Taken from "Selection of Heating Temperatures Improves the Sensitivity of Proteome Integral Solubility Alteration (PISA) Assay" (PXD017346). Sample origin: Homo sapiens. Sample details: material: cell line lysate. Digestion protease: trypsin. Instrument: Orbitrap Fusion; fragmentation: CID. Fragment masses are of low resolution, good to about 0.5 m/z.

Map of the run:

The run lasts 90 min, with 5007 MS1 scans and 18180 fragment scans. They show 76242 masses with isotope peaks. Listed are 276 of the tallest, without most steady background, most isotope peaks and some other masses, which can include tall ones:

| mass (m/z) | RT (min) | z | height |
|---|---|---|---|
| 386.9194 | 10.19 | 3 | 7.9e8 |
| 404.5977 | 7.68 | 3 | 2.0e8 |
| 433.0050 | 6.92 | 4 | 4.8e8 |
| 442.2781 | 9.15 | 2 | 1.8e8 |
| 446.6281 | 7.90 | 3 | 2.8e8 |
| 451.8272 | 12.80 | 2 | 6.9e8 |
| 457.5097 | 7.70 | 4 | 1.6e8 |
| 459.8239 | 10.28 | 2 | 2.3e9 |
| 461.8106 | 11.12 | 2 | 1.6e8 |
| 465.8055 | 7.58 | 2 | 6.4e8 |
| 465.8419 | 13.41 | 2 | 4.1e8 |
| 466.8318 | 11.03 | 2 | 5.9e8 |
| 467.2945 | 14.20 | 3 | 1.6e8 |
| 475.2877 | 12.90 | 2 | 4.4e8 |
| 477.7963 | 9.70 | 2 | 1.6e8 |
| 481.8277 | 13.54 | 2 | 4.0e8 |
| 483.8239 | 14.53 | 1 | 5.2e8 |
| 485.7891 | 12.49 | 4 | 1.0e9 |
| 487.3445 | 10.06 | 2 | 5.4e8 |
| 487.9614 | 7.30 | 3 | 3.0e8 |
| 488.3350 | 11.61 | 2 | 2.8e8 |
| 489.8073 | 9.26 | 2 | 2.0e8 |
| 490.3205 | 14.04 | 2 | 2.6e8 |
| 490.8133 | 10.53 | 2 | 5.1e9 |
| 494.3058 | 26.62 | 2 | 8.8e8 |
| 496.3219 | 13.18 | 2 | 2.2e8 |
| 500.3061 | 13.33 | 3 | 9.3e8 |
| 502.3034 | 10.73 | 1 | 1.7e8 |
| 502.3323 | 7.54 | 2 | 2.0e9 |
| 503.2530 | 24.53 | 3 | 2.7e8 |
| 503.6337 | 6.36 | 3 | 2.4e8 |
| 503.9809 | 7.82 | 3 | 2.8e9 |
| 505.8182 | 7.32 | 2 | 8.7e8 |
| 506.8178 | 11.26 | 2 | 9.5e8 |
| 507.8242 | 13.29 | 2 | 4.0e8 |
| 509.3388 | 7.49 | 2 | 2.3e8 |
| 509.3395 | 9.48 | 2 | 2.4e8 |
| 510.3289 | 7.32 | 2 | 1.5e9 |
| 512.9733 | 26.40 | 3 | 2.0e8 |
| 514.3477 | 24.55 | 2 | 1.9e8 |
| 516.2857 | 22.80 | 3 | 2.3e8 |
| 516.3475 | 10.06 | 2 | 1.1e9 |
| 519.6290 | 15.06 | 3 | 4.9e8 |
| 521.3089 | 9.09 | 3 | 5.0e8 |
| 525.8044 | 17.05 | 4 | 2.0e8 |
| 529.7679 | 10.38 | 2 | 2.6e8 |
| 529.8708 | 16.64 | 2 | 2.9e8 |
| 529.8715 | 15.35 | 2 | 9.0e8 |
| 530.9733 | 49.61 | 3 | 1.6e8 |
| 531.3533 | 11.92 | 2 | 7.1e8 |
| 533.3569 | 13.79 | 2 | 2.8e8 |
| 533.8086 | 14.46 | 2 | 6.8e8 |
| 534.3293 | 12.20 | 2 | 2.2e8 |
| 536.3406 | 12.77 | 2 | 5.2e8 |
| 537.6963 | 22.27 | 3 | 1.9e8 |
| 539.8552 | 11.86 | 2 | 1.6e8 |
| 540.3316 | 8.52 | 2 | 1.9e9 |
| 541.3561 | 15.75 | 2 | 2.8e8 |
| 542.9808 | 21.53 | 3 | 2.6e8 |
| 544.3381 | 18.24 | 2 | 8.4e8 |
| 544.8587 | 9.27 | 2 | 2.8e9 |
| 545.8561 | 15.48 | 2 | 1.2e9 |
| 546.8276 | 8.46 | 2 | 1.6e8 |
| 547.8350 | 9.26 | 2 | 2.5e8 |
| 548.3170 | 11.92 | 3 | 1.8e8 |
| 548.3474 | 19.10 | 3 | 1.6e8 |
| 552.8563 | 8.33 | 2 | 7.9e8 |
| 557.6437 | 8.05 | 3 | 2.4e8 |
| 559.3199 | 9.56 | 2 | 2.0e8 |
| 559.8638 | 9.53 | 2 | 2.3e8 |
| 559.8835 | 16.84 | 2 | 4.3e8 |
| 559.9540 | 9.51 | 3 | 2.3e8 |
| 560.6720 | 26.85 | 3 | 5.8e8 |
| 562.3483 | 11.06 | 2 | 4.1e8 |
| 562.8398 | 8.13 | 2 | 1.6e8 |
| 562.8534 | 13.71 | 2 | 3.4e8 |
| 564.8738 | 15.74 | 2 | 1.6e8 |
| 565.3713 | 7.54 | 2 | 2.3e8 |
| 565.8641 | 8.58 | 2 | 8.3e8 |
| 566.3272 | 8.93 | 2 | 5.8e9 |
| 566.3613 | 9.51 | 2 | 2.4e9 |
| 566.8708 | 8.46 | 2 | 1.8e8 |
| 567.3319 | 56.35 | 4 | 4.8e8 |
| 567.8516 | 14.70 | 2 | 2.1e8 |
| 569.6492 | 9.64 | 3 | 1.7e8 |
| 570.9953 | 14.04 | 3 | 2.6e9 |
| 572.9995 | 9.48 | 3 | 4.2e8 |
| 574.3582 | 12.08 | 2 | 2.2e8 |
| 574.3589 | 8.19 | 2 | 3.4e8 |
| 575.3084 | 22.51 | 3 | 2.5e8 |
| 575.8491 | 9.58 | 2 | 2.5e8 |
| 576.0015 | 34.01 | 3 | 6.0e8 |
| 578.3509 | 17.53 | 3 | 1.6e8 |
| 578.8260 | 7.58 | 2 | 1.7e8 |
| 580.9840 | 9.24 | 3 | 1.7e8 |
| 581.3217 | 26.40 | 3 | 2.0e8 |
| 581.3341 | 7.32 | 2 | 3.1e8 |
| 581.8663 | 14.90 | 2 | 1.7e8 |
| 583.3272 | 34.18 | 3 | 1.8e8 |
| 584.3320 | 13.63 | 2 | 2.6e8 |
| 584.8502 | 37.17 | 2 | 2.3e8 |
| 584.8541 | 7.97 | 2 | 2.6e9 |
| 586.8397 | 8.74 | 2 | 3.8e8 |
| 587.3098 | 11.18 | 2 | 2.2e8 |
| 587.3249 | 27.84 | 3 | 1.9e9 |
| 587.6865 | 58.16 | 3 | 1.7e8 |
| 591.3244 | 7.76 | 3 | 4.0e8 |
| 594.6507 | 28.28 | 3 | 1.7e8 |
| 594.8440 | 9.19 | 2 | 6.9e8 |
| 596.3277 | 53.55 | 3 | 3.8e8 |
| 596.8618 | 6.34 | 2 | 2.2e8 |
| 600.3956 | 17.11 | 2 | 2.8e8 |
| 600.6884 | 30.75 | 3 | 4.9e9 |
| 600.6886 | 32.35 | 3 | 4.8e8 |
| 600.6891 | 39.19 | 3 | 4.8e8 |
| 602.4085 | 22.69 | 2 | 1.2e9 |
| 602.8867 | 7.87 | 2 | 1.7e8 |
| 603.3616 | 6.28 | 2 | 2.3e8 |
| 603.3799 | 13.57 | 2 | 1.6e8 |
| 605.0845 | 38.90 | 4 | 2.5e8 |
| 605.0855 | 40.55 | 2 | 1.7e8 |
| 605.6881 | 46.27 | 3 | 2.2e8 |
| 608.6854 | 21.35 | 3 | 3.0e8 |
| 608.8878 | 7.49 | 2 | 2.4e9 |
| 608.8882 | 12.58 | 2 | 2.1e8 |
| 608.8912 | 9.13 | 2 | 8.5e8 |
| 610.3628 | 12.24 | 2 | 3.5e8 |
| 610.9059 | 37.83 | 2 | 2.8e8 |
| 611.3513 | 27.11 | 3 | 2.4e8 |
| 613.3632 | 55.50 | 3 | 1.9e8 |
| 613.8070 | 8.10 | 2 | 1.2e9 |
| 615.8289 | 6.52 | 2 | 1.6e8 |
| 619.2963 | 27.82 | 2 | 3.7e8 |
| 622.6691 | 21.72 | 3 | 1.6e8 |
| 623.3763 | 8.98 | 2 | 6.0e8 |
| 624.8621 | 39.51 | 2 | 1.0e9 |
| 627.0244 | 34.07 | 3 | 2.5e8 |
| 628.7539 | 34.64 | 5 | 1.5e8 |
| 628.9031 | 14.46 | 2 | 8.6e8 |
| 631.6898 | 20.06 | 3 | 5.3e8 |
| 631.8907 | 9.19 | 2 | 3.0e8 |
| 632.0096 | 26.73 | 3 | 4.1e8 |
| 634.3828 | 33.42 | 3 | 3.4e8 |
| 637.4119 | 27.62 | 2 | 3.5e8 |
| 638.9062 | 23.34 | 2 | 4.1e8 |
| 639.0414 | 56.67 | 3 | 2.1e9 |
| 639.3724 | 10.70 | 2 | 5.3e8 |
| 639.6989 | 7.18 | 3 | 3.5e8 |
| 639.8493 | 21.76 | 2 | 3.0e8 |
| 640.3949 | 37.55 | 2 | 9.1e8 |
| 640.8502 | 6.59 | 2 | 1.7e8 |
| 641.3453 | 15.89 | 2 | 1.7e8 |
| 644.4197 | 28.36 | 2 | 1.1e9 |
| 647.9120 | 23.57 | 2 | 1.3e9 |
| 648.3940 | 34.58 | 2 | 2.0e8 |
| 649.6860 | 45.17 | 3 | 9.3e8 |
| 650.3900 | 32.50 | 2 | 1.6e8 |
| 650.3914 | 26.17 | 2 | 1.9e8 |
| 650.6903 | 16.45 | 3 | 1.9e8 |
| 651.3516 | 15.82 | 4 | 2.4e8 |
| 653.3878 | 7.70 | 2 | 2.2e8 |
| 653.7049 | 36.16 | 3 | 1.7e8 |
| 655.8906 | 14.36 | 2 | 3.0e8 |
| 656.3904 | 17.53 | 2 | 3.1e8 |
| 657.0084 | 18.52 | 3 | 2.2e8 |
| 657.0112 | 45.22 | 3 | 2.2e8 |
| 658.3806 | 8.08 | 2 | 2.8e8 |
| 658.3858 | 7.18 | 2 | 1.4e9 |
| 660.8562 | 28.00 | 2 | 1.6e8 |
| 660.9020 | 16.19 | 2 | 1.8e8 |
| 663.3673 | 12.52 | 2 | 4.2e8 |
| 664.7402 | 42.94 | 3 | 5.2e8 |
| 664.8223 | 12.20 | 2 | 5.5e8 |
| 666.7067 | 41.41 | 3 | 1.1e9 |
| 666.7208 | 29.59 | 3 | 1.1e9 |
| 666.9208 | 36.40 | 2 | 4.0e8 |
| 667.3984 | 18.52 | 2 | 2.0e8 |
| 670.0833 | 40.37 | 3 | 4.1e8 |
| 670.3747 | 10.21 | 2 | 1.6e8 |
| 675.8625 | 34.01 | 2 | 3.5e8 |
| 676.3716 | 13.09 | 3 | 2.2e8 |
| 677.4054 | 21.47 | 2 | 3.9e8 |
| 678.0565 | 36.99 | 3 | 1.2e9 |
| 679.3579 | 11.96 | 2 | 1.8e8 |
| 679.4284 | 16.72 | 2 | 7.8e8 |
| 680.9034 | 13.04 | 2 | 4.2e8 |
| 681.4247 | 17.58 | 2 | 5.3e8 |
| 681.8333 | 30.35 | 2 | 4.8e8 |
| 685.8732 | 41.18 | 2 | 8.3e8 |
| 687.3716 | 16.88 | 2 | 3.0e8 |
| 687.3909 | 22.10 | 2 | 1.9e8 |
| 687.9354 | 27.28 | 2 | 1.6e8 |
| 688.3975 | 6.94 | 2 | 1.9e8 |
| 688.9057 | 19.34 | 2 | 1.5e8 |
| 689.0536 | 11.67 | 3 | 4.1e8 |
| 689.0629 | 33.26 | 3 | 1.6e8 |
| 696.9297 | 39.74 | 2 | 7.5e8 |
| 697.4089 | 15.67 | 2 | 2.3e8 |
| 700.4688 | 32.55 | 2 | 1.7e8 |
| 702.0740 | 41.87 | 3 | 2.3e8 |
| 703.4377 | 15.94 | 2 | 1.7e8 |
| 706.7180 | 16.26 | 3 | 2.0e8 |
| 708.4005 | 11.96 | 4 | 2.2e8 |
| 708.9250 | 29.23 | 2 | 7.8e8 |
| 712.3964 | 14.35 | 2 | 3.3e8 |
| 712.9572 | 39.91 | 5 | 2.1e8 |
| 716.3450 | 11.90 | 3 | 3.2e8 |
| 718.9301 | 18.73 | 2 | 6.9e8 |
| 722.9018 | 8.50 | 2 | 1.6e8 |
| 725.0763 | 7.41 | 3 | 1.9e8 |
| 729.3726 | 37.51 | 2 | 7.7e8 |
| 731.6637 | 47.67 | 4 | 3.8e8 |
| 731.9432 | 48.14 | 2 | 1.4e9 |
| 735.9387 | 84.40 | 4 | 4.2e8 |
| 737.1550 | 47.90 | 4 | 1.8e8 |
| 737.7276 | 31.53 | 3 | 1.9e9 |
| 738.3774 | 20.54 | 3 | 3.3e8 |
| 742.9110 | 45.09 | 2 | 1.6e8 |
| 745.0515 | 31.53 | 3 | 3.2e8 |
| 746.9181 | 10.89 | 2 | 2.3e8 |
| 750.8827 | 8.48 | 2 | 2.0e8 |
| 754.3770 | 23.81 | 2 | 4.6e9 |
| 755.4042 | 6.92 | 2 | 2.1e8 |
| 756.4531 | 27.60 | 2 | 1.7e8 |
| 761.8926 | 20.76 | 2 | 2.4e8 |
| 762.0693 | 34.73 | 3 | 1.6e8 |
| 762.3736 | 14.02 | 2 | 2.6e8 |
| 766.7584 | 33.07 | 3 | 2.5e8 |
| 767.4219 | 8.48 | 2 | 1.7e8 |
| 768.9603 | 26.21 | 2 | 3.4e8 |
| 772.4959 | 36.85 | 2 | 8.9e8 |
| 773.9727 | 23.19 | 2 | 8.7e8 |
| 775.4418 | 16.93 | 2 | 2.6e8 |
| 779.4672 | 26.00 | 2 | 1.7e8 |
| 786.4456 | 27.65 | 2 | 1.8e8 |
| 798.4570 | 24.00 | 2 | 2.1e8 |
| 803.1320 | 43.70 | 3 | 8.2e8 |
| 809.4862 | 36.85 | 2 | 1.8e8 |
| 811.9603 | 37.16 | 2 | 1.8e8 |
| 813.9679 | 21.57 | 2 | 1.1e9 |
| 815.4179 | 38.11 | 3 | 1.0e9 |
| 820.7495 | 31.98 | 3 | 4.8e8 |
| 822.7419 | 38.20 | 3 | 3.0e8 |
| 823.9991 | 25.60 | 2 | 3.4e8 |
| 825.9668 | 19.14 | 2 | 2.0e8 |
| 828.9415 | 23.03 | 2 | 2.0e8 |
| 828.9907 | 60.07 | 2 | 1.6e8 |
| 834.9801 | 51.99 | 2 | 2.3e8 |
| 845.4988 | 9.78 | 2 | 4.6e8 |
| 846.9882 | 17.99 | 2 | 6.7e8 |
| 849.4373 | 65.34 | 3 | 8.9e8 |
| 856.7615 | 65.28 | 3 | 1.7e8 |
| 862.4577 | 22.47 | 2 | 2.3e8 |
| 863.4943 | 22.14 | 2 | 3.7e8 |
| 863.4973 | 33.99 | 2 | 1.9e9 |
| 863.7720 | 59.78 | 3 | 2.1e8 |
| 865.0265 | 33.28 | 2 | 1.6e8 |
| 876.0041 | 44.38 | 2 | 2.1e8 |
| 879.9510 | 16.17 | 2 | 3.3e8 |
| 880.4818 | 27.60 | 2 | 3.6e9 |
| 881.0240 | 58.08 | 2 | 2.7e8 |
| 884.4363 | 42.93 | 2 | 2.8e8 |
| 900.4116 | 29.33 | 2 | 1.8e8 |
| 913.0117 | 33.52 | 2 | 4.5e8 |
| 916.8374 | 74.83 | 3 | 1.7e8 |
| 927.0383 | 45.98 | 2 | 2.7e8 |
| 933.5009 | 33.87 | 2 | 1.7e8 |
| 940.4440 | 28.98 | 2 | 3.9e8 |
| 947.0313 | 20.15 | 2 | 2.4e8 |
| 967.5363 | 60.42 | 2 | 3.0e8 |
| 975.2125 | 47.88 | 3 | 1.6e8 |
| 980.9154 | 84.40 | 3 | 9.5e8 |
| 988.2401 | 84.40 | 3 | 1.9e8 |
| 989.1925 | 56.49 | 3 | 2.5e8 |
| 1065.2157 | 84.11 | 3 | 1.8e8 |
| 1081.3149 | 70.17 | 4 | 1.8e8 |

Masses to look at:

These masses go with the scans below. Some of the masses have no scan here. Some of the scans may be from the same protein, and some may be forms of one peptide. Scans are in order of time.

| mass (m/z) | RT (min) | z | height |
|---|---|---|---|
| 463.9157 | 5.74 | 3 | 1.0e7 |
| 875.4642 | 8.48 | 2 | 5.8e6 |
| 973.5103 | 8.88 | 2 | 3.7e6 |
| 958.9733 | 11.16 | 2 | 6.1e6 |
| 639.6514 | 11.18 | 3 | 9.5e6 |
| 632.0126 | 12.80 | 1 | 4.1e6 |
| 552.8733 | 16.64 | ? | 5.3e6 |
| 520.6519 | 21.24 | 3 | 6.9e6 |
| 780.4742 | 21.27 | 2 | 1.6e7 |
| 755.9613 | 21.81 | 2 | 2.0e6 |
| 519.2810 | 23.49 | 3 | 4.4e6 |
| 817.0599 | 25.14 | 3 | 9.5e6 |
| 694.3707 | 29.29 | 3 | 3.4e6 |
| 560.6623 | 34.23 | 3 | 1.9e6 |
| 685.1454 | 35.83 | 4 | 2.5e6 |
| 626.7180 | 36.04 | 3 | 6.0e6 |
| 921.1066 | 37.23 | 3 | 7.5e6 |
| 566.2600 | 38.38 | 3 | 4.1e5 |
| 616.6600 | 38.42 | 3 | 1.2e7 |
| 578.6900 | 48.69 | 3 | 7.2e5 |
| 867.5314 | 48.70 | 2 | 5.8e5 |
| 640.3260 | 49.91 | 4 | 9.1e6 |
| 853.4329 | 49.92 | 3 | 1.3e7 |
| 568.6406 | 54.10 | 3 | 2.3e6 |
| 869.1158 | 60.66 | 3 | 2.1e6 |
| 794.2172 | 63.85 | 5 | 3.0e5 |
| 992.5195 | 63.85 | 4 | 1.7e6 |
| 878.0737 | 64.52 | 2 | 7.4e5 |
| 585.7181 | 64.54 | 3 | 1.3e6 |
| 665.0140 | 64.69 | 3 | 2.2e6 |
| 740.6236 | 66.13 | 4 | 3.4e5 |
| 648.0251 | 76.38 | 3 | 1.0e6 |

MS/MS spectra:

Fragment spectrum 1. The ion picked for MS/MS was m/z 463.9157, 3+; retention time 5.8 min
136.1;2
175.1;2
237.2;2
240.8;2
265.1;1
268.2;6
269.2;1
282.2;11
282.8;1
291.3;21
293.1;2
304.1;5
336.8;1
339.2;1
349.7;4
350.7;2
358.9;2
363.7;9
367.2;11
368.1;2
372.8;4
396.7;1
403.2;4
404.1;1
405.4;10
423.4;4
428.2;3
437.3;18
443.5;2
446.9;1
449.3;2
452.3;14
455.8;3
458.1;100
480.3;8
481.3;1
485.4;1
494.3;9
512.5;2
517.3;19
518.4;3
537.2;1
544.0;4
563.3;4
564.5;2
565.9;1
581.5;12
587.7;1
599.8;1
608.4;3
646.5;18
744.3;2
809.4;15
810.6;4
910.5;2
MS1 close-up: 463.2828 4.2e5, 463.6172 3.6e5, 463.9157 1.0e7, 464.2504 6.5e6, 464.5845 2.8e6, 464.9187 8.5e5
Best hit: [TMT6plex]-HLTYENVER (high)
Protein: Ras-related protein Rab-11B (RAB11B, Q15907) (or a close relative)
Interpreted peaks: y1 at 175.1, b3-H2O++ at 282.2, b3++ at 291.3, y2 at 304.1, b4-H2O++ at 363.7, b1 at 367.2, b1 M+1 at 368.1, b4++ at 372.8, y3 at 403.2, y3 M+1 at 404.1, y6++ at 405.4, b5-H2O++ at 428.2, b5++ at 437.3, a2 at 452.3, y7++ at 455.8, parent-H2O+++ at 458.1, b2 at 480.3, b2 M+1 at 481.3, b6++ at 494.3, y4 at 517.3, y4 M+1 at 518.4, b7++ at 544.0, b3-H2O at 563.3, b3-H2O M+1 at 564.5, b3 at 581.5, b8++ at 608.4, y5 at 646.5, y6 at 809.4

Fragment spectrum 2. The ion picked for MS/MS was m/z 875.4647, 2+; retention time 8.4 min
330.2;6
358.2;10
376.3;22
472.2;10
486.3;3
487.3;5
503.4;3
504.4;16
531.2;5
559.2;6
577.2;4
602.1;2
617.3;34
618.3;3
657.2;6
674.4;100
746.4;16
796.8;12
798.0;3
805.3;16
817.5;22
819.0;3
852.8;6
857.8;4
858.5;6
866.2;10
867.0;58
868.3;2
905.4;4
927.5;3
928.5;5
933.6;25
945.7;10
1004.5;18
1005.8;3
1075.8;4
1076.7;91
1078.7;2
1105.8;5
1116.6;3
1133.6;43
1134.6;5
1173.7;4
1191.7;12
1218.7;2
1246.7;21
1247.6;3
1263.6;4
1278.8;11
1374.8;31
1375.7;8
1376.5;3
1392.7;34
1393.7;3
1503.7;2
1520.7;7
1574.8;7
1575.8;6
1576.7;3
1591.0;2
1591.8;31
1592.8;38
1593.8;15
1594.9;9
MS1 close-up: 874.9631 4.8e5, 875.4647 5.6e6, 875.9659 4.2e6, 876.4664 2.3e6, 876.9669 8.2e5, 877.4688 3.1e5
Best hit: [TMT6plex]-QNSDMQAELQK[TMT6plex] (high)
Protein: Calcium-binding and coiled-coil domain-containing protein 2 (CALCOCO2, Q13137)
Interpreted peaks: a1 at 330.2, b1 at 358.2, y1 at 376.3, b2 at 472.2, y2-H2O at 486.3, y2-NH3 at 487.3, y2 at 504.4, a3 at 531.2, b3 at 559.2, y3 at 617.3, y3 M+1 at 618.3, b4-NH3 at 657.2, b4 at 674.4, y4 at 746.4, b5 at 805.3, y5 at 817.5, parent-H2O++ at 866.2, y6-H2O at 927.5, y6-NH3 at 928.5, b6 at 933.6, y6 at 945.7, b7 at 1004.5, y7 at 1076.7, b8-NH3 at 1116.6, b8 at 1133.6, b8 M+1 at 1134.6, y8-H2O at 1173.7, y8 at 1191.7, a9 at 1218.7, b9 at 1246.7, b9 M+1 at 1247.6, y9 at 1278.8, b10 at 1374.8, y10 at 1392.7, y10 M+1 at 1393.7

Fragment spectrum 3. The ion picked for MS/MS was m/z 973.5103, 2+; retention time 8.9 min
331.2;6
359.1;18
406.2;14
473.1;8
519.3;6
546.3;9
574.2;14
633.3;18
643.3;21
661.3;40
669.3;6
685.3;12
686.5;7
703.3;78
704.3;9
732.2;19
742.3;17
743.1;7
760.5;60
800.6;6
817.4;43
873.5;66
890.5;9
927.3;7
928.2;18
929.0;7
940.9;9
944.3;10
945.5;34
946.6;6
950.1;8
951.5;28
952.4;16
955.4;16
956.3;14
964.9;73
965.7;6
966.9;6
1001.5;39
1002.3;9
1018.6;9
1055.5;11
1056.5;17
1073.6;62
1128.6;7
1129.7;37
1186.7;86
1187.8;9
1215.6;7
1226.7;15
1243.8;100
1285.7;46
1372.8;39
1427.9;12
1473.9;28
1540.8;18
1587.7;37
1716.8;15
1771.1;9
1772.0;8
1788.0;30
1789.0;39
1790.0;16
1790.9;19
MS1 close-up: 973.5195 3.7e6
Best hit: [TMT6plex]-ENTSVLQQNPSLSGSR (high)
Protein: Transcription initiation factor TFIID subunit 8 (TAF8, Q7Z7C8)
Interpreted peaks: a1 at 331.2, b1 at 359.1, y4 at 406.2, b2 at 473.1, y5 at 519.3, a3 at 546.3, b3 at 574.2, a4 at 633.3, b4-H2O or y12++ at 643.3, b4 at 661.3, y7-H2O at 685.3, y7 at 703.3, y7 M+1 at 704.3, b5-H2O at 742.3, b5 at 760.5, y8-NH3 at 800.6, y8 at 817.4, b6 at 873.5, y9-H2O at 927.3, y9 at 945.5, y9 M+1 at 946.6, parent-H2O++ at 964.9, b7 at 1001.5, b7 M+1 at 1002.3, y10-H2O at 1055.5, y10-NH3 at 1056.5, y10 at 1073.6, b8 at 1129.7, y11 at 1186.7, y11 M+1 at 1187.8, a9 at 1215.6, b9-NH3 at 1226.7, b9 at 1243.8, y12 at 1285.7, y13 at 1372.8, b11 at 1427.9, y14 at 1473.9, b12 at 1540.8, y15 at 1587.7

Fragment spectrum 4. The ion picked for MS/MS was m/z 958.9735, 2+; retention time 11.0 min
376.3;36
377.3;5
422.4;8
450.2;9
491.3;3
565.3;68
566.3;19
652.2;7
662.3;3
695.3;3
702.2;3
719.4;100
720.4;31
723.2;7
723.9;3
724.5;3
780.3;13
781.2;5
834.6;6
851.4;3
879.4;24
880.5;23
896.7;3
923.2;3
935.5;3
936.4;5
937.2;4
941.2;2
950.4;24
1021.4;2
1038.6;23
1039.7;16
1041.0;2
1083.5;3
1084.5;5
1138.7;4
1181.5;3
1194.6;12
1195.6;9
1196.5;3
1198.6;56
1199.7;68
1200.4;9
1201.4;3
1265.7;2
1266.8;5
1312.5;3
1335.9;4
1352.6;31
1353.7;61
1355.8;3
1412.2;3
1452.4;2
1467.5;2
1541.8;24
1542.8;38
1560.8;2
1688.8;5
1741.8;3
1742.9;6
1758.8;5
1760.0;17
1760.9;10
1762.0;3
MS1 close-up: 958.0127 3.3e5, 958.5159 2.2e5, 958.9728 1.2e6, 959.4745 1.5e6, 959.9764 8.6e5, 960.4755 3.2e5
Best hit: [TMT6plex]-GYDSAGVGFDGGNDK[TMT6plex] (high)
Protein: Glutamine--fructose-6-phosphate aminotransferase [isomerizing] 1 (GFPT1, Q06210)
Interpreted peaks: y1 at 376.3, y1 M+1 at 377.3, a2 at 422.4, b2 at 450.2, y2 at 491.3, b3 at 565.3, b3 M+1 at 566.3, b4 at 652.2, y4 at 662.3, a5 at 695.3, y5 at 719.4, y5 M+1 at 720.4, b6 at 780.3, b6 M+1 at 781.2, y6 at 834.6, a7 at 851.4, b7 at 879.4, b8 at 936.4, y8-NH3 at 1021.4, y8 at 1038.6, y8 M+1 at 1039.7, b9 at 1083.5, b10-NH3 at 1181.5, y10 at 1194.6, y10 M+1 at 1195.6, b10 at 1198.6, y11 at 1265.7, b12 at 1312.5, y12 at 1352.6, b14 at 1541.8

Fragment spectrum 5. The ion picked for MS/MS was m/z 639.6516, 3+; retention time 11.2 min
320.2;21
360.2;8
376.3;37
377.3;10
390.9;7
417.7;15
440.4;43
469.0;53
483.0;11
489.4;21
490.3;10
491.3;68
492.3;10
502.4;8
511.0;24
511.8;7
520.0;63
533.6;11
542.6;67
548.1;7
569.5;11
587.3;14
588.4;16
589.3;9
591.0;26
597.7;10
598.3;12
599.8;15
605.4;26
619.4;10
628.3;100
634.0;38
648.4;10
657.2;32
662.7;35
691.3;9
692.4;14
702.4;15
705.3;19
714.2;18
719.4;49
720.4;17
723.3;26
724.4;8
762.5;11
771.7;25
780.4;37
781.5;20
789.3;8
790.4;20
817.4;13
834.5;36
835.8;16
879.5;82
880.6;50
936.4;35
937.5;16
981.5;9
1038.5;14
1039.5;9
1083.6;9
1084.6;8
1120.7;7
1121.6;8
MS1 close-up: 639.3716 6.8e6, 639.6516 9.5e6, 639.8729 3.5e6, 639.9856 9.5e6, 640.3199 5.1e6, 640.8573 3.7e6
The same neutral mass as scan 4, in a different charge state and at about the same time. Recurring here: that scan's b7, b8, b9, y1, y2, y5, y6 and y8.
Best hit: [TMT6plex]-GYDSAGVGFDGGNDK[TMT6plex] (high)
Protein: Glutamine--fructose-6-phosphate aminotransferase [isomerizing] 1 (GFPT1, Q06210)
Interpreted peaks: y5++ at 360.2, y1 at 376.3, y1 M+1 at 377.3, b6++ at 390.9, y6++ at 417.7, b7++ at 440.4, b8++ at 469.0, y2 at 491.3, y2 M+1 at 492.3, y8++ at 520.0, b9++ at 542.6, y9++ at 569.5, y3-NH3 at 588.4, b10-H2O++ at 591.0, b10++ at 599.8, y3 at 605.4, b11-H2O++ at 619.4, b11++ at 628.3, b12++ at 657.2, y5-NH3 at 702.4, b13++ at 714.2, y5 at 719.4, y5 M+1 at 720.4, b5 at 723.3, b5 M+1 at 724.4, b14++ at 771.7, b6 at 780.4, b6 M+1 at 781.5, y6-NH3 at 817.4, y6 at 834.5, b7 at 879.5, b7 M+1 at 880.6, b8 at 936.4, b8 M+1 at 937.5, y7 at 981.5, y8 at 1038.5, y8 M+1 at 1039.5, b9 at 1083.6, y9-NH3 at 1120.7

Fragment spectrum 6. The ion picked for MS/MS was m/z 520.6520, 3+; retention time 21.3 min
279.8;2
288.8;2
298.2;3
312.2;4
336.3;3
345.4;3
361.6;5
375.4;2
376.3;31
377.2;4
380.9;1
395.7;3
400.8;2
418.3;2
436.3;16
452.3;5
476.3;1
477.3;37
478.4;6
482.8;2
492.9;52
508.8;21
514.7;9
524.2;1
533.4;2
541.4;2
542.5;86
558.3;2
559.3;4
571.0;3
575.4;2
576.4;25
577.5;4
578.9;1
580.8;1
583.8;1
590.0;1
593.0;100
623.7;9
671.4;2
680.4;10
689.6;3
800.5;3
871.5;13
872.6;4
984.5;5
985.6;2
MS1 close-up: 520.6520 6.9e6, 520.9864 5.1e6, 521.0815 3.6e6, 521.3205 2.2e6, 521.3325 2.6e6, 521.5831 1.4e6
Best hit: [TMT6plex]-PSSEGLAIVTK[TMT6plex] (high)
Protein: RNA-binding protein RO60 (RO60, P10155)
Interpreted peaks: y4++ at 345.4, y1 at 376.3, y1 M+1 at 377.2, b6++ at 400.8, b7++ at 436.3, y2 at 477.3, y2 M+1 at 478.4, b8++ at 492.9, parent-H2O+++ at 514.7, b9++ at 542.5, y3-H2O at 558.3, y3-NH3 at 559.3, y3 at 576.4, y3 M+1 at 577.5, b10++ at 593.0, y4-H2O at 671.4, y4 at 689.6, b6 at 800.5, b7 at 871.5, b7 M+1 at 872.6, b8 at 984.5, b8 M+1 at 985.6

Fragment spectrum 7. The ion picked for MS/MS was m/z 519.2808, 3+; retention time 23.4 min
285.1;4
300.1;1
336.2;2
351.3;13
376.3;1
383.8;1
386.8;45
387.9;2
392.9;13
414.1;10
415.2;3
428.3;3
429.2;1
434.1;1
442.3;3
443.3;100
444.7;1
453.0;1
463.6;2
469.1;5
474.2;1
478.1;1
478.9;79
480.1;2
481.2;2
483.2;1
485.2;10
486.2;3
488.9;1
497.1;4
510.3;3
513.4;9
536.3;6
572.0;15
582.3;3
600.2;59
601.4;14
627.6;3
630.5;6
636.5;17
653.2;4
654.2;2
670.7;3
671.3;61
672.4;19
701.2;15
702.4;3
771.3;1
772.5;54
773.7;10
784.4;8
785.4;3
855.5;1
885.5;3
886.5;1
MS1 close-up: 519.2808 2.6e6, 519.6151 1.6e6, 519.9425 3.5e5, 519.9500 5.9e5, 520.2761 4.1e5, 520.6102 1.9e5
Best hit: [TMT6plex]-ASLEAAIADAE[Dehydrated]QR (medium)
Protein: Keratin, type II cytoskeletal 8 (KRT8, P05787) (or a close relative), if the peptide is right
Interpreted peaks: y2-H2O at 285.1, b5++ at 351.3, b6++ at 386.8, y7++ at 392.9, y3 at 414.1, y3 M+1 at 415.2, y8++ at 428.3, b7++ at 443.3, b8++ at 478.9, y4 at 485.2, y4 M+1 at 486.2, parent-H2O+++ at 513.4, b9++ at 536.3, b10++ at 572.0, y5-H2O at 582.3, y5 at 600.2, y5 M+1 at 601.4, y6 at 671.3, y6 M+1 at 672.4, b5 at 701.2, b5 M+1 at 702.4, b6 at 772.5, y7 at 784.4, y7 M+1 at 785.4, b7 at 885.5, b7 M+1 at 886.5

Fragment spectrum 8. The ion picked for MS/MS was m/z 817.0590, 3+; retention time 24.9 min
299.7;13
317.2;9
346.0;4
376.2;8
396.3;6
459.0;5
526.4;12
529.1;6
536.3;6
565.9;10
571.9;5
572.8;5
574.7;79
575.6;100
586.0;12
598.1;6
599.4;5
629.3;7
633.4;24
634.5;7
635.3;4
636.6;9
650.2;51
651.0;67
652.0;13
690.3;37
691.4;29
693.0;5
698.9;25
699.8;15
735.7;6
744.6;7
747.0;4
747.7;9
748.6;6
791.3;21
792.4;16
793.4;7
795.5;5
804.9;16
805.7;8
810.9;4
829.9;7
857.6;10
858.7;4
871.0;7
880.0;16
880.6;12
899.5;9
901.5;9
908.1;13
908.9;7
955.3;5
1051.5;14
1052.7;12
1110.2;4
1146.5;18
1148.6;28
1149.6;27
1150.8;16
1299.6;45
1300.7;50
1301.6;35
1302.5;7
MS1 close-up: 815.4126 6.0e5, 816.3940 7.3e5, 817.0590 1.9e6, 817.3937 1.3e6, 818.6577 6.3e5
Best hit: unassigned

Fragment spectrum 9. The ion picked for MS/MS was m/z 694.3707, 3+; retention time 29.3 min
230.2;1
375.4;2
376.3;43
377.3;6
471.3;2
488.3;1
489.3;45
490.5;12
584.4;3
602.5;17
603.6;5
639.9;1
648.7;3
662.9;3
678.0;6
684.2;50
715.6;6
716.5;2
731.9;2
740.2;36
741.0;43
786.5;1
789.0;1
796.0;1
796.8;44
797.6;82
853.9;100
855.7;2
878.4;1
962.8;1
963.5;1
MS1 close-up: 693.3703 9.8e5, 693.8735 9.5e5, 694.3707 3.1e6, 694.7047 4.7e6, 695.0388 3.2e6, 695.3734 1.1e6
Best hit: [TMT6plex]-SGC[Carbamidomethyl]VNMC[Carbamidomethyl]EQALLIK[TMT6plex] (fairly high)
Protein: Zinc finger protein 618 (ZNF618, Q5T7W0)
Interpreted peaks: y1 at 376.3, y1 M+1 at 377.3, y2-H2O at 471.3, y2 at 489.3, y3 or y8++ at 602.5, b9++ at 648.7, b10++ at 684.2, y4 at 715.6, y4 M+1 at 716.5, b11++ at 740.2, b12++ at 796.8, b13++ at 853.9

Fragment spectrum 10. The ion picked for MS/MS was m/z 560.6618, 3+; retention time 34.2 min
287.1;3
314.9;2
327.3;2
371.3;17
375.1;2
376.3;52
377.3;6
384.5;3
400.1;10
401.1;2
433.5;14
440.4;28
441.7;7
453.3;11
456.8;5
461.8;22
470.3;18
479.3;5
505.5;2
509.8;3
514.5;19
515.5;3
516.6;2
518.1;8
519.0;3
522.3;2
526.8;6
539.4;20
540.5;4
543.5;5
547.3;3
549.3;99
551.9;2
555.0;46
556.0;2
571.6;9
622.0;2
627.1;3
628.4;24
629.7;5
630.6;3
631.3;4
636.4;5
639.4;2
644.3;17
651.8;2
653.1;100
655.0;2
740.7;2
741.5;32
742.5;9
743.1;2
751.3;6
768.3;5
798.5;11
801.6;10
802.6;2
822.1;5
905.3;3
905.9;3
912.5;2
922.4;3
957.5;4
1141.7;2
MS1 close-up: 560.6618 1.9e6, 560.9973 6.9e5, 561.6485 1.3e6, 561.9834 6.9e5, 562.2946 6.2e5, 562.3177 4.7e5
Best hit: [TMT6plex]-LTALLGNDNYK[TMT6plex] (high)
Protein: Kinesin-associated protein 3 (KIFAP3, Q92845)
Interpreted peaks: b5++ at 371.3, y1 at 376.3, y1 M+1 at 377.3, b6++ at 400.1, y5++ at 441.7, b7++ at 456.8, y6++ at 470.3, b8++ at 514.5, y7++ at 526.8, y2 at 539.4, y2 M+1 at 540.5, parent-H2O+++ at 555.0, b9++ at 571.6, b4 at 628.4, y3-NH3 at 636.4, b10-H2O++ or b10-NH3++ at 644.3, b10++ at 653.1, b5 at 741.5, b5 M+1 at 742.5, b6 at 798.5, b7 at 912.5, b9 at 1141.7

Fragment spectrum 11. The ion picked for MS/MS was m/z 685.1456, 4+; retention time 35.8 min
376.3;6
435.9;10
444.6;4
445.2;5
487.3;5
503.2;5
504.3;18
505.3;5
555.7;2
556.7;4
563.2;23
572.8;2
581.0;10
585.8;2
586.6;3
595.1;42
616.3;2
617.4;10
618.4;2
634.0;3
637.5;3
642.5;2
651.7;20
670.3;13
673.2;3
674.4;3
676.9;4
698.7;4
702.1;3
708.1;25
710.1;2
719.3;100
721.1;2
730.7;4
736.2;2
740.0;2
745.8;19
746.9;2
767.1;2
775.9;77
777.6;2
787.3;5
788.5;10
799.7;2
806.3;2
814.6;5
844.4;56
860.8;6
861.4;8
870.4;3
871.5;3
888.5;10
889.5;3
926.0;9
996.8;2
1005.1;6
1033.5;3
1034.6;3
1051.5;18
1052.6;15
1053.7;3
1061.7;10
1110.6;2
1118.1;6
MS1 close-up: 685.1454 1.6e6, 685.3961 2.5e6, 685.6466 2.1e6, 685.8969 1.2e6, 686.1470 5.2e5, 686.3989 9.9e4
Best hit: [TMT6plex]-IC[Carbamidomethyl]LGNTYHLGLRPGPELIQK[TMT6plex] (high)
Protein: Queuine tRNA-ribosyltransferase catalytic subunit 1 (QTRT1, Q9BXR0)
Interpreted peaks: y1 at 376.3, y2-NH3 at 487.3, b2 at 503.2, y2 at 504.3, y2 M+1 at 505.3, y13+++ at 563.2, b8++ or b14+++ at 595.1, b3 at 616.3, y3 at 617.4, y3 M+1 at 618.4, b16+++ at 670.3, y17+++ or b17+++ at 708.1, y11++ at 719.3, y18+++ or b18+++ at 745.8, y12++ at 775.9, b12++ at 814.6, y13++ at 844.4, b6 at 888.5, b6 M+1 at 889.5, y14++ at 926.0, b7 at 1051.5, b7 M+1 at 1052.6, y17++ at 1061.7, y8 at 1110.6

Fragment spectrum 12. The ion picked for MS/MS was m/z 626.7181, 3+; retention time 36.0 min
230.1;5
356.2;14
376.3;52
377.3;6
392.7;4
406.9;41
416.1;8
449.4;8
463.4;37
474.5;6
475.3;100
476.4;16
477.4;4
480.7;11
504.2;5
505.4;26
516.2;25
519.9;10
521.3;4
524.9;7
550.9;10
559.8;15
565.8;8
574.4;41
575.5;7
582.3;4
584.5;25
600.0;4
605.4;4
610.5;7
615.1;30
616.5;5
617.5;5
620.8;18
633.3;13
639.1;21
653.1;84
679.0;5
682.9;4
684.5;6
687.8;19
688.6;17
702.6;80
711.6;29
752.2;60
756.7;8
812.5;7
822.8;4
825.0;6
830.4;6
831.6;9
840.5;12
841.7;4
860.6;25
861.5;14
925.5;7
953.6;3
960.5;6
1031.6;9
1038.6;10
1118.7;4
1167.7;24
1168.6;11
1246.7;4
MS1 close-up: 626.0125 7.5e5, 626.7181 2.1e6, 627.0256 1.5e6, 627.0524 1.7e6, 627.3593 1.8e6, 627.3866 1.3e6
Best hit: [TMT6plex]-HFGLQILEHVVK[TMT6plex] (high)
Protein: Exportin-5 (XPO5, Q9HAV4)
Interpreted peaks: y4++ or y7+++ at 356.2, y1 at 376.3, y1 M+1 at 377.3, b5++ at 406.9, b6++ at 463.4, y2 at 475.3, y2 M+1 at 476.4, b7++ at 519.9, y7-H2O++ at 524.9, y3 at 574.4, y3 M+1 at 575.5, b8++ at 584.5, parent-H2O+++ at 620.8, b9++ at 653.1, y10++ at 682.9, b4 at 684.5, b10++ at 702.6, y4 at 711.6, b11++ at 752.2, y11++ at 756.7, b5 at 812.5, y5 at 840.5, y5 M+1 at 841.7, b6 at 925.5, y6 at 953.6, b7 at 1038.6, b8 at 1167.7, b8 M+1 at 1168.6

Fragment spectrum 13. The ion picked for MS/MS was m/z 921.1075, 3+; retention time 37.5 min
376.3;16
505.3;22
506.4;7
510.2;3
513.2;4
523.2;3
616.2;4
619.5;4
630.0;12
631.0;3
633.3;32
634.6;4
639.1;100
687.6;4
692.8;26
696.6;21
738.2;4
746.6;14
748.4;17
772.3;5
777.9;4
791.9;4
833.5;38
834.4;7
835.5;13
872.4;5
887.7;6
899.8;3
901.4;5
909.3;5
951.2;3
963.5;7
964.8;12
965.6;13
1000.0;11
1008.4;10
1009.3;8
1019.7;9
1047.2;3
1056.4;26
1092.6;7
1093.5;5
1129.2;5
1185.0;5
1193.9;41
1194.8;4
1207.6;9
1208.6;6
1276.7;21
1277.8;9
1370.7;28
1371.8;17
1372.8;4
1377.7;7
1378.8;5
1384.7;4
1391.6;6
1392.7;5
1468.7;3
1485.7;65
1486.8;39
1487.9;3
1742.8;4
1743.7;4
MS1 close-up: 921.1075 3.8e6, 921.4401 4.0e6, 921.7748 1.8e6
Best hit: [TMT6plex]-EFLESQEDYDPC[Carbamidomethyl]WSLQEK[TMT6plex] (high)
Protein: ADP-ribosylation factor GTPase-activating protein 1 (ARFGAP1, Q8N6T3)
Interpreted peaks: y1 at 376.3, y2 at 505.3, y6++ at 510.2, b3 at 619.5, y3 at 633.3, y8++ at 639.1, y9++ at 696.6, y4 at 746.6, b4 at 748.4, y10++ at 777.9, b11++ at 791.9, y5 at 833.5, y5 M+1 at 834.4, b5 or y11++ at 835.5, b6 at 963.5, b14++ at 1008.4, y6 at 1019.7, b7 at 1092.6, b7 M+1 at 1093.5, b17++ at 1193.9, b8 at 1207.6, b8 M+1 at 1208.6, y8 at 1276.7, y8 M+1 at 1277.8, b9 at 1370.7, b9 M+1 at 1371.8, y9 at 1391.6, y9 M+1 at 1392.7, b10-NH3 at 1468.7, b10 at 1485.7, b10 M+1 at 1486.8, b12 at 1742.8, b12 M+1 at 1743.7

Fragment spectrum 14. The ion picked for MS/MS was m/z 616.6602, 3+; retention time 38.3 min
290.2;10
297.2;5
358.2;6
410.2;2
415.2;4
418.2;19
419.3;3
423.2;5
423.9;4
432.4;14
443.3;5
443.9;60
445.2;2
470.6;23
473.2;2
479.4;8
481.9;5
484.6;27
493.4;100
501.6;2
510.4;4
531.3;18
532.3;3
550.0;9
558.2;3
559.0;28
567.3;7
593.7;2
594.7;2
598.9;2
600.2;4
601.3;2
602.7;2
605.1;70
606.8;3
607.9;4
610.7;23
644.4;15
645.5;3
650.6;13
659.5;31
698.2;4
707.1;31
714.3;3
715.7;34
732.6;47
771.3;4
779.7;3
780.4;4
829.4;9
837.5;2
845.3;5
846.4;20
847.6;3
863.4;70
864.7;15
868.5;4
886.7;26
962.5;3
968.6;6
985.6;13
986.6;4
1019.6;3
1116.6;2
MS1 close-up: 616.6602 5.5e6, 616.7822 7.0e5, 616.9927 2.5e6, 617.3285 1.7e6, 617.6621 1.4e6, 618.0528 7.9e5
Best hit: [TMT6plex]-MAVLANGVMNSLQDR (high)
Protein: ADP-ribosylation factor GTPase-activating protein 2 (ARFGAP2, Q8N6H7)
Interpreted peaks: y2 at 290.2, y3 at 418.2, y3 M+1 at 419.3, b2 or y7++ at 432.4, b7++ at 443.9, y8++ at 481.9, b8-H2O++ at 484.6, b8++ at 493.4, y9++ at 510.4, y4 or b3 at 531.3, b9-H2O++ at 550.0, y10++ at 567.3, parent-H2O+++ at 610.7, b4 at 644.4, b4 M+1 at 645.5, b11-H2O++ or y12-H2O++ at 650.6, y12++ or b11++ at 659.5, b12-H2O++ at 707.1, y6-H2O at 714.3, b12++ or b5 at 715.7, y6 at 732.6, b6 at 829.4, b14++ at 837.5, y7-NH3 at 846.4, y7-NH3 M+1 at 847.6, y7 at 863.4, b7-H2O at 868.5, b7 at 886.7, y8 at 962.5, b8 at 985.6, b8 M+1 at 986.6, y9 at 1019.6, b9 at 1116.6

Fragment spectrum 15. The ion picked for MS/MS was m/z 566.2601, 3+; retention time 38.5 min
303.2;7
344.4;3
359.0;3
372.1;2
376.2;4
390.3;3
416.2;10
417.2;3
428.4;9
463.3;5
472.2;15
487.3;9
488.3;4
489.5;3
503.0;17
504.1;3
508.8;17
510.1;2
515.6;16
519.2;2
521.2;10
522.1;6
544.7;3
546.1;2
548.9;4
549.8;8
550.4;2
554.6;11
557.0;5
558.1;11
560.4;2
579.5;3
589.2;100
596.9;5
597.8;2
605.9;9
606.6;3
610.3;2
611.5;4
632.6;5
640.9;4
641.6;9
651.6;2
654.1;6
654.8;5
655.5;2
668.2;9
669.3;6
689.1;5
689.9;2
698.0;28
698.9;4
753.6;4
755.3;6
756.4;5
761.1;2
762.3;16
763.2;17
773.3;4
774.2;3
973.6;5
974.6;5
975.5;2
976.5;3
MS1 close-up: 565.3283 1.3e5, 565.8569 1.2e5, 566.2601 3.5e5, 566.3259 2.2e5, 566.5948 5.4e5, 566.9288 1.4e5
Best hit: [Acetyl]-MESMFSSPAEAALQR (high)
Protein: 2-(3-amino-3-carboxypropyl)histidine synthase subunit 2 (DPH2, Q9BQC3)
Interpreted peaks: b3-H2O at 372.1, y3 at 416.2, y3 M+1 at 417.2, y8++ at 428.4, y9++ at 472.2, y4 at 487.3, y10++ at 515.6, b4 at 521.2, y11++ at 589.2, b11++ at 605.9, b12++ at 641.6, b5 at 668.2, y13++ or b13++ at 698.0, b6 at 755.3, y14++ or b14++ at 762.3

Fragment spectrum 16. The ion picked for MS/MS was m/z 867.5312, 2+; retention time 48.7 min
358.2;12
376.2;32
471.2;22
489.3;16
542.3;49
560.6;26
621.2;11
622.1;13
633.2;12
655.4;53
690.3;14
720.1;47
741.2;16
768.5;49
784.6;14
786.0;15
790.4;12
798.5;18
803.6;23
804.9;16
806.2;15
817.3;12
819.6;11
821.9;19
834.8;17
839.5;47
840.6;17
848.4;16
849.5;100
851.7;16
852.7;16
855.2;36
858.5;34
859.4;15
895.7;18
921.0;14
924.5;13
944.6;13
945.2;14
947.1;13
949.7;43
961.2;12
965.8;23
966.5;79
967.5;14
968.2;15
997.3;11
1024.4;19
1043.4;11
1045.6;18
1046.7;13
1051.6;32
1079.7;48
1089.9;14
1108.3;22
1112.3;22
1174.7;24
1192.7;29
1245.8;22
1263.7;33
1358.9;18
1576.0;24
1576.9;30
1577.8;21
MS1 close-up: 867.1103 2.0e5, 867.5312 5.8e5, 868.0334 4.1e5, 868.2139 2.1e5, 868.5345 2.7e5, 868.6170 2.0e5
Best hit: [TMT6plex]-GALALIYNEALK[TMT6plex] (high)
Protein: Protein S100-A6 (S100A6, P06703)
Interpreted peaks: b2 at 358.2, y1 at 376.2, b3 at 471.2, y2 at 489.3, b4 at 542.3, b5 at 655.4, b6 at 768.5, y5 at 803.6, parent-H2O++ at 858.5, y6 at 966.5, y6 M+1 at 967.5, b8 at 1045.6, b8 M+1 at 1046.7, y7 at 1079.7, b9 at 1174.7, y8 at 1192.7, y9 at 1263.7, b11 or y10-H2O at 1358.9

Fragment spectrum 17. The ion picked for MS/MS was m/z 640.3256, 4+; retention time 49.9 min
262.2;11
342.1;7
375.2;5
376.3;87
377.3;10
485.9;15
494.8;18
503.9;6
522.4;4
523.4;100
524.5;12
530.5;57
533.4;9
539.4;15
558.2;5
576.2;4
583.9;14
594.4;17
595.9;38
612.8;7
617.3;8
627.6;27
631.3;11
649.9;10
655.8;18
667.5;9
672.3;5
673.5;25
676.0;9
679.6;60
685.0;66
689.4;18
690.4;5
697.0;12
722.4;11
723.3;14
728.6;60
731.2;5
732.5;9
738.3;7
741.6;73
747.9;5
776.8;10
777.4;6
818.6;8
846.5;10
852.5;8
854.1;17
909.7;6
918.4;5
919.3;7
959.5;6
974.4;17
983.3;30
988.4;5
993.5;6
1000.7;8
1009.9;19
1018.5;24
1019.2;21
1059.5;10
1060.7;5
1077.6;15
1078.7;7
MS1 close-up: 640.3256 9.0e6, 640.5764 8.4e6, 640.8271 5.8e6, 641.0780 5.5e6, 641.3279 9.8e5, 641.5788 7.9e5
Best hit: NNLSFIETSALDSTNVEEAFK[TMT6plex] (high)
Protein: Ras-related protein Rab-11B (RAB11B, Q15907)
Interpreted peaks: y2++ at 262.2, b3 at 342.1, y1 at 376.3, y1 M+1 at 377.3, y2 at 523.4, y2 M+1 at 524.5, b10-H2O++ at 530.5, y7++ at 533.4, b10++ at 539.4, b5-H2O at 558.2, b5 at 576.2, y8++ at 583.9, y3 at 594.4, b11++ at 595.9, y9++ at 627.6, b6-NH3 at 672.3, y10-H2O++ at 676.0, y10++ at 685.0, b6 at 689.4, b6 M+1 at 690.4, b13++ at 697.0, y4 at 723.3, y11-H2O++ at 732.5, y11++ at 741.6, y12++ at 776.8, y5 at 852.5, b16++ at 854.1, b17++ at 918.4, b18++ or y16-H2O++ at 983.3, b9-H2O at 988.4, b19++ at 1018.5, b10-H2O at 1059.5, b10-H2O M+1 at 1060.7, b10 at 1077.6, b10 M+1 at 1078.7

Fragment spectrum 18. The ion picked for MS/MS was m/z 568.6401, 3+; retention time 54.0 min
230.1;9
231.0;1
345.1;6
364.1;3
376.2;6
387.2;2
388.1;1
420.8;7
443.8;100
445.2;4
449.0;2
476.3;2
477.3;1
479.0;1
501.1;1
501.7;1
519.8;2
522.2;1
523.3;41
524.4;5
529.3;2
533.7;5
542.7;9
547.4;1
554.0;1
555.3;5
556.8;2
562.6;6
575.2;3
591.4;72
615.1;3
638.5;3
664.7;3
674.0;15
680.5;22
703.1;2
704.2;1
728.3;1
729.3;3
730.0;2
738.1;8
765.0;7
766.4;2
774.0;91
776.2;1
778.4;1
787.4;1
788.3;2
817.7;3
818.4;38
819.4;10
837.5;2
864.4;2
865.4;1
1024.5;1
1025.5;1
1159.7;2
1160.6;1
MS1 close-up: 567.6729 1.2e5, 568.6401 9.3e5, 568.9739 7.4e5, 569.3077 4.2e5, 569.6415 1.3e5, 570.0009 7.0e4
Best hit: no reliable match

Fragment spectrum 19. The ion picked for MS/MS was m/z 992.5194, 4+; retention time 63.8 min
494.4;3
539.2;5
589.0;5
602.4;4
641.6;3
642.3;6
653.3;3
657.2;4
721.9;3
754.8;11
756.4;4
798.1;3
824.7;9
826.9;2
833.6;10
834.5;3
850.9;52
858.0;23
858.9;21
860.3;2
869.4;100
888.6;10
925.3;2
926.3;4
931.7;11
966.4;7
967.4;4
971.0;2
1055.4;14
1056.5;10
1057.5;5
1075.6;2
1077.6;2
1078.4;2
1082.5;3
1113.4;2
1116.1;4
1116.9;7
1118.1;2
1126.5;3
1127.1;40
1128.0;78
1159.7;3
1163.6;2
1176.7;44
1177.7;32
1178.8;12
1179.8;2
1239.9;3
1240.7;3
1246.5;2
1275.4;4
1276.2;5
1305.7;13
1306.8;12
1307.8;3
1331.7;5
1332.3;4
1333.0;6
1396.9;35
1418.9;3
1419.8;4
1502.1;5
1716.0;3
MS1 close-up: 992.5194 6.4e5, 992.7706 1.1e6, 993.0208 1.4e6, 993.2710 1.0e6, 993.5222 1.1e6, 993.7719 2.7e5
Best hit: [TMT6plex]-VLALYNQHNPGASAAPC[Carbamidomethyl]C[Carbamidomethyl]VPQALEPLPIVYYVGR (fairly high)
Protein: Transforming growth factor beta-1 proprotein (TGFB1, P01137)
Interpreted peaks: y4 at 494.4, y11++ at 653.3, y5 at 657.2, b12++ at 754.8, y6 at 756.4, b13++ at 798.1, b14++ at 833.6, y15++ at 858.0, y7 at 869.4, y8 at 966.4, y8 M+1 at 967.4, b18++ at 1077.6, y19++ at 1116.1, b19++ at 1127.1, y10 at 1176.7, y10 M+1 at 1177.7, b21++ at 1239.9, b22++ at 1275.4, y11 at 1305.7, y11 M+1 at 1306.8, b23++ at 1331.7, b11-NH3 at 1419.8

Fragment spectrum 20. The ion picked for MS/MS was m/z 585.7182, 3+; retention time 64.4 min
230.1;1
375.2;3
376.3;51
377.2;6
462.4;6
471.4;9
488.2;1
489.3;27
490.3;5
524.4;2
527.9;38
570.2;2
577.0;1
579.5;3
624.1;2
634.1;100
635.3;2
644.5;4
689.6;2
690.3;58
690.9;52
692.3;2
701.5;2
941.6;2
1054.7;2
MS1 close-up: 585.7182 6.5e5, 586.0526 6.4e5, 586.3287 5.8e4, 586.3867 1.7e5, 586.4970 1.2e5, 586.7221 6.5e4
Best hit: [TMT6plex]-ETLAPSLLLVLK[TMT6plex] (fairly high)
Protein: Inositol hexakisphosphate and diphosphoinositol-pentakisphosphate kinase 1 (PPIP5K1, Q6PFW1)
Interpreted peaks: y1 at 376.3, y1 M+1 at 377.2, b7-H2O++ at 462.4, y2-H2O or b7++ at 471.4, y2 at 489.3, y2 M+1 at 490.3, b8++ at 527.9, b10++ at 634.1, b4 at 644.5, b11++ at 690.9, y4 at 701.5, b7 at 941.6, b8 at 1054.7

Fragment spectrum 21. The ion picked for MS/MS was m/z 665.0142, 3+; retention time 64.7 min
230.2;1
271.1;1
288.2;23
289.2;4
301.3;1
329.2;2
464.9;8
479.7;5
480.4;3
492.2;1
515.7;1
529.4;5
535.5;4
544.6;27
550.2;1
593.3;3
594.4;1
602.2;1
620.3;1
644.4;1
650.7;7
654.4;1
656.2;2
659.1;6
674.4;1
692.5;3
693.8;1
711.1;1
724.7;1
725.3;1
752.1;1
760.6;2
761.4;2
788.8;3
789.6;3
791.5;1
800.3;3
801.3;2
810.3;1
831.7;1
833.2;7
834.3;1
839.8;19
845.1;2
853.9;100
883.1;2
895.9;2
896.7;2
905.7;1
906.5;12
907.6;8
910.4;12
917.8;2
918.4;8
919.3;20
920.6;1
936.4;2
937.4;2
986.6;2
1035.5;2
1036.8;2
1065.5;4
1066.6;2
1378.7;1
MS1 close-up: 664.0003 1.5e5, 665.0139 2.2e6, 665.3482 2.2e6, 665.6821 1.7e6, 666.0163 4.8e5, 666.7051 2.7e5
Best hit: [TMT6plex]-VYTVVDEMFLAGEIR, carrying a sodium ion in place of a proton (+21.982 Da) at an undetermined site (fairly high)
Protein: AP-2 complex subunit sigma (AP2S1, P53680)
Interpreted peaks: y2 at 288.2, b7++ at 529.4, y9-H2O++ at 535.5, y9++ at 544.6, b3 at 593.3, b3 M+1 at 594.4, b4 at 692.5, b11++ at 760.6, b12++ at 788.8, y14++ at 833.2, b13++ at 853.9, b6 at 906.5, b6 M+1 at 907.6, b14++ at 910.4, y8-H2O at 918.4, y8 at 936.4

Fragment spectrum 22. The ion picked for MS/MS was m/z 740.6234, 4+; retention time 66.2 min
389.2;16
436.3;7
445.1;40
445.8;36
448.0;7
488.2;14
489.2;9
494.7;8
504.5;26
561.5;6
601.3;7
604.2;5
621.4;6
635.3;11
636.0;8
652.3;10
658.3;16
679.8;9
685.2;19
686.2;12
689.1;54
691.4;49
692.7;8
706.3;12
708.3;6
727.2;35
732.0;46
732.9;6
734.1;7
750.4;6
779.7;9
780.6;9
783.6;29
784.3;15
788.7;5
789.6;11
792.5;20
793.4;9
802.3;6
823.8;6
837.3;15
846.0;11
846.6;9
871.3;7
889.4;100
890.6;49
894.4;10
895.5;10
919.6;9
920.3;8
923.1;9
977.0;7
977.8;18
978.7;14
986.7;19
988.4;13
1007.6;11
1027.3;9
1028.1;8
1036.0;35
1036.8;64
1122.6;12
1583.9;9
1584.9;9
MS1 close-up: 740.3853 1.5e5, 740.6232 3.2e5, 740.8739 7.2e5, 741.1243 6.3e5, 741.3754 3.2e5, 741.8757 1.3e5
Best hit: [TMT6plex]-LLSYMGLDFNSLPYQVPTSDEGGAR (high)
Protein: Calcium-binding and coiled-coil domain-containing protein 2 (CALCOCO2, Q13137)
Interpreted peaks: y9++ at 445.1, b6++ at 448.0, y10++ at 494.7, b7++ at 504.5, y6 at 604.2, y13-H2O++ at 679.8, y13++ at 689.1, y7 at 691.4, b4 at 706.3, b12-H2O++ at 783.6, y8 or b12++ at 792.5, y16++ at 846.0, y9-H2O at 871.3, y9 at 889.4, y9 M+1 at 890.6, b6 at 894.4, y17++ at 919.6, y18++ at 977.0, b15++ at 986.7, y10 at 988.4, b7 at 1007.6, b16-H2O++ at 1027.3, b16++ at 1036.0, b8 at 1122.6, b12 at 1583.9, b12 M+1 at 1584.9

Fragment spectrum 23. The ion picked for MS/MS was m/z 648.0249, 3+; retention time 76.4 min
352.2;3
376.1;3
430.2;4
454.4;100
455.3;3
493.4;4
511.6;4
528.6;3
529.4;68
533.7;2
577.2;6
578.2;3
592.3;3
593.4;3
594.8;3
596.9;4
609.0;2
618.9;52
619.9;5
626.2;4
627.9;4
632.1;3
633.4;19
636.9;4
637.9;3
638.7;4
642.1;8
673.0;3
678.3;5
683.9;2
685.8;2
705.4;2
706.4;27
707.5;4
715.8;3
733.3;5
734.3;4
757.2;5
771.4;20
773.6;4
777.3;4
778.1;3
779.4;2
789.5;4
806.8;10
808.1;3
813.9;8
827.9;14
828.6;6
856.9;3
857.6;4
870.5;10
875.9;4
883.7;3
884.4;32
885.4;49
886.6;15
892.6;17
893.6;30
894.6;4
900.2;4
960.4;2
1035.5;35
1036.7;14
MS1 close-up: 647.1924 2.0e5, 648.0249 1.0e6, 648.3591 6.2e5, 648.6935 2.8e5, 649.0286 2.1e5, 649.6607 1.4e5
Best hit: [TMT6plex]-TVFETLDIGWQLLR plus a sodium ion in place of a proton (+21.982 Da), site not determined (fairly high)
Protein: V-type proton ATPase subunit B, brain isoform (ATP6V1B2, P21281)
Interpreted peaks: b2 at 430.2, b7++ or y4 at 529.4, y10++ at 618.9, parent-H2O+++ at 642.1, b4 at 706.4, b4 M+1 at 707.5, b11++ at 771.4, y13++ at 806.8, b12++ at 827.9, b13++ at 884.4, y7 at 885.4

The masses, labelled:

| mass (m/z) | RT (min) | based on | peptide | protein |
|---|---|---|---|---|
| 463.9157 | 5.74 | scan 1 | [TMT6plex]-HLTYENVER | RAB11B (or a close relative) |
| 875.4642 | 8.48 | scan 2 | [TMT6plex]-QNSDMQAELQK[TMT6plex] | CALCOCO2 |
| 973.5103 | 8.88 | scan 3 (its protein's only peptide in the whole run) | [TMT6plex]-ENTSVLQQNPSLSGSR | TAF8 (rests on one peptide) |
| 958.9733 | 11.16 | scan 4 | [TMT6plex]-GYDSAGVGFDGGNDK[TMT6plex] | GFPT1 |
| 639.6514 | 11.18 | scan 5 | [TMT6plex]-GYDSAGVGFDGGNDK[TMT6plex] | GFPT1 |
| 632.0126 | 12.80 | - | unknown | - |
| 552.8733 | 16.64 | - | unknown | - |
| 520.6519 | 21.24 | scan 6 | [TMT6plex]-PSSEGLAIVTK[TMT6plex] | RO60 |
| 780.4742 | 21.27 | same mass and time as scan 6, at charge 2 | [TMT6plex]-PSSEGLAIVTK[TMT6plex] | RO60 |
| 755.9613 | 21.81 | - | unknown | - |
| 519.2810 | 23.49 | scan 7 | [TMT6plex]-ASLEAAIADAE[Dehydrated]QR (uncertain) | KRT8 (or a close relative), if the peptide is right |
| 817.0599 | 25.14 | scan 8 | unknown | - |
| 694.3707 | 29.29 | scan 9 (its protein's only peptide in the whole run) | [TMT6plex]-SGC[Carbamidomethyl]VNMC[Carbamidomethyl]EQALLIK[TMT6plex] | ZNF618 (rests on one peptide) |
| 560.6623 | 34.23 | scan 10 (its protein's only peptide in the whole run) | [TMT6plex]-LTALLGNDNYK[TMT6plex] | KIFAP3 (rests on one peptide) |
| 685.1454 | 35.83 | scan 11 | [TMT6plex]-IC[Carbamidomethyl]LGNTYHLGLRPGPELIQK[TMT6plex] | QTRT1 |
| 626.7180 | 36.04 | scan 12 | [TMT6plex]-HFGLQILEHVVK[TMT6plex] | XPO5 |
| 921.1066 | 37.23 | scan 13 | [TMT6plex]-EFLESQEDYDPC[Carbamidomethyl]WSLQEK[TMT6plex] | ARFGAP1 |
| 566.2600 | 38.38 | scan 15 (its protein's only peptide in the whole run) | [Acetyl]-MESMFSSPAEAALQR | DPH2 (rests on one peptide) |
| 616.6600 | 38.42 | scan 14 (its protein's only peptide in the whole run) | [TMT6plex]-MAVLANGVMNSLQDR | ARFGAP2 (rests on one peptide) |
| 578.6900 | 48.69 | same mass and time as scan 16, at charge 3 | [TMT6plex]-GALALIYNEALK[TMT6plex] | S100A6 |
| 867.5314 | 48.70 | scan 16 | [TMT6plex]-GALALIYNEALK[TMT6plex] | S100A6 |
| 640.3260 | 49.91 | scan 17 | NNLSFIETSALDSTNVEEAFK[TMT6plex] | RAB11B |
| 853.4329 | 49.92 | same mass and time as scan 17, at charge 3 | NNLSFIETSALDSTNVEEAFK[TMT6plex] | RAB11B |
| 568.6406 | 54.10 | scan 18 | unknown | - |
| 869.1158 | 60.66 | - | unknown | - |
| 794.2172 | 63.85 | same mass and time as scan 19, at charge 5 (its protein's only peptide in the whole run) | [TMT6plex]-VLALYNQHNPGASAAPC[Carbamidomethyl]C[Carbamidomethyl]VPQALEPLPIVYYVGR | TGFB1 (rests on one peptide) |
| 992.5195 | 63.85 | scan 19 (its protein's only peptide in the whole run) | [TMT6plex]-VLALYNQHNPGASAAPC[Carbamidomethyl]C[Carbamidomethyl]VPQALEPLPIVYYVGR | TGFB1 (rests on one peptide) |
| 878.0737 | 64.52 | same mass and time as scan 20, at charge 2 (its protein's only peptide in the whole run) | [TMT6plex]-ETLAPSLLLVLK[TMT6plex] | PPIP5K1 (rests on one peptide) |
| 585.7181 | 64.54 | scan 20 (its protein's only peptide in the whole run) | [TMT6plex]-ETLAPSLLLVLK[TMT6plex] | PPIP5K1 (rests on one peptide) |
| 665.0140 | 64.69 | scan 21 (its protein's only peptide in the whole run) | [TMT6plex]-VYTVVDEMFLAGEIR, carrying a sodium ion in place of a proton (+21.982 Da) at an undetermined site | AP2S1 (rests on one peptide) |
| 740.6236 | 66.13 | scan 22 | [TMT6plex]-LLSYMGLDFNSLPYQVPTSDEGGAR | CALCOCO2 |
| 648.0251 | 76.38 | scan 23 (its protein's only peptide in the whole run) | [TMT6plex]-TVFETLDIGWQLLR + a sodium ion in place of a proton (+21.982 Da) (site open) | ATP6V1B2 (rests on one peptide) |

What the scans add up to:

- Scans 1 and 17: 2 peptides of Ras-related protein Rab-11B (RAB11B, Q15907). These scans cover residues 96-104 and 146-166 of its 218 residues. 1 of the peptides could also come from a close relative.
- Scans 2 and 22: 2 peptides of Calcium-binding and coiled-coil domain-containing protein 2 (CALCOCO2, Q13137). These scans cover residues 169-179 and 345-369 of its 446 residues.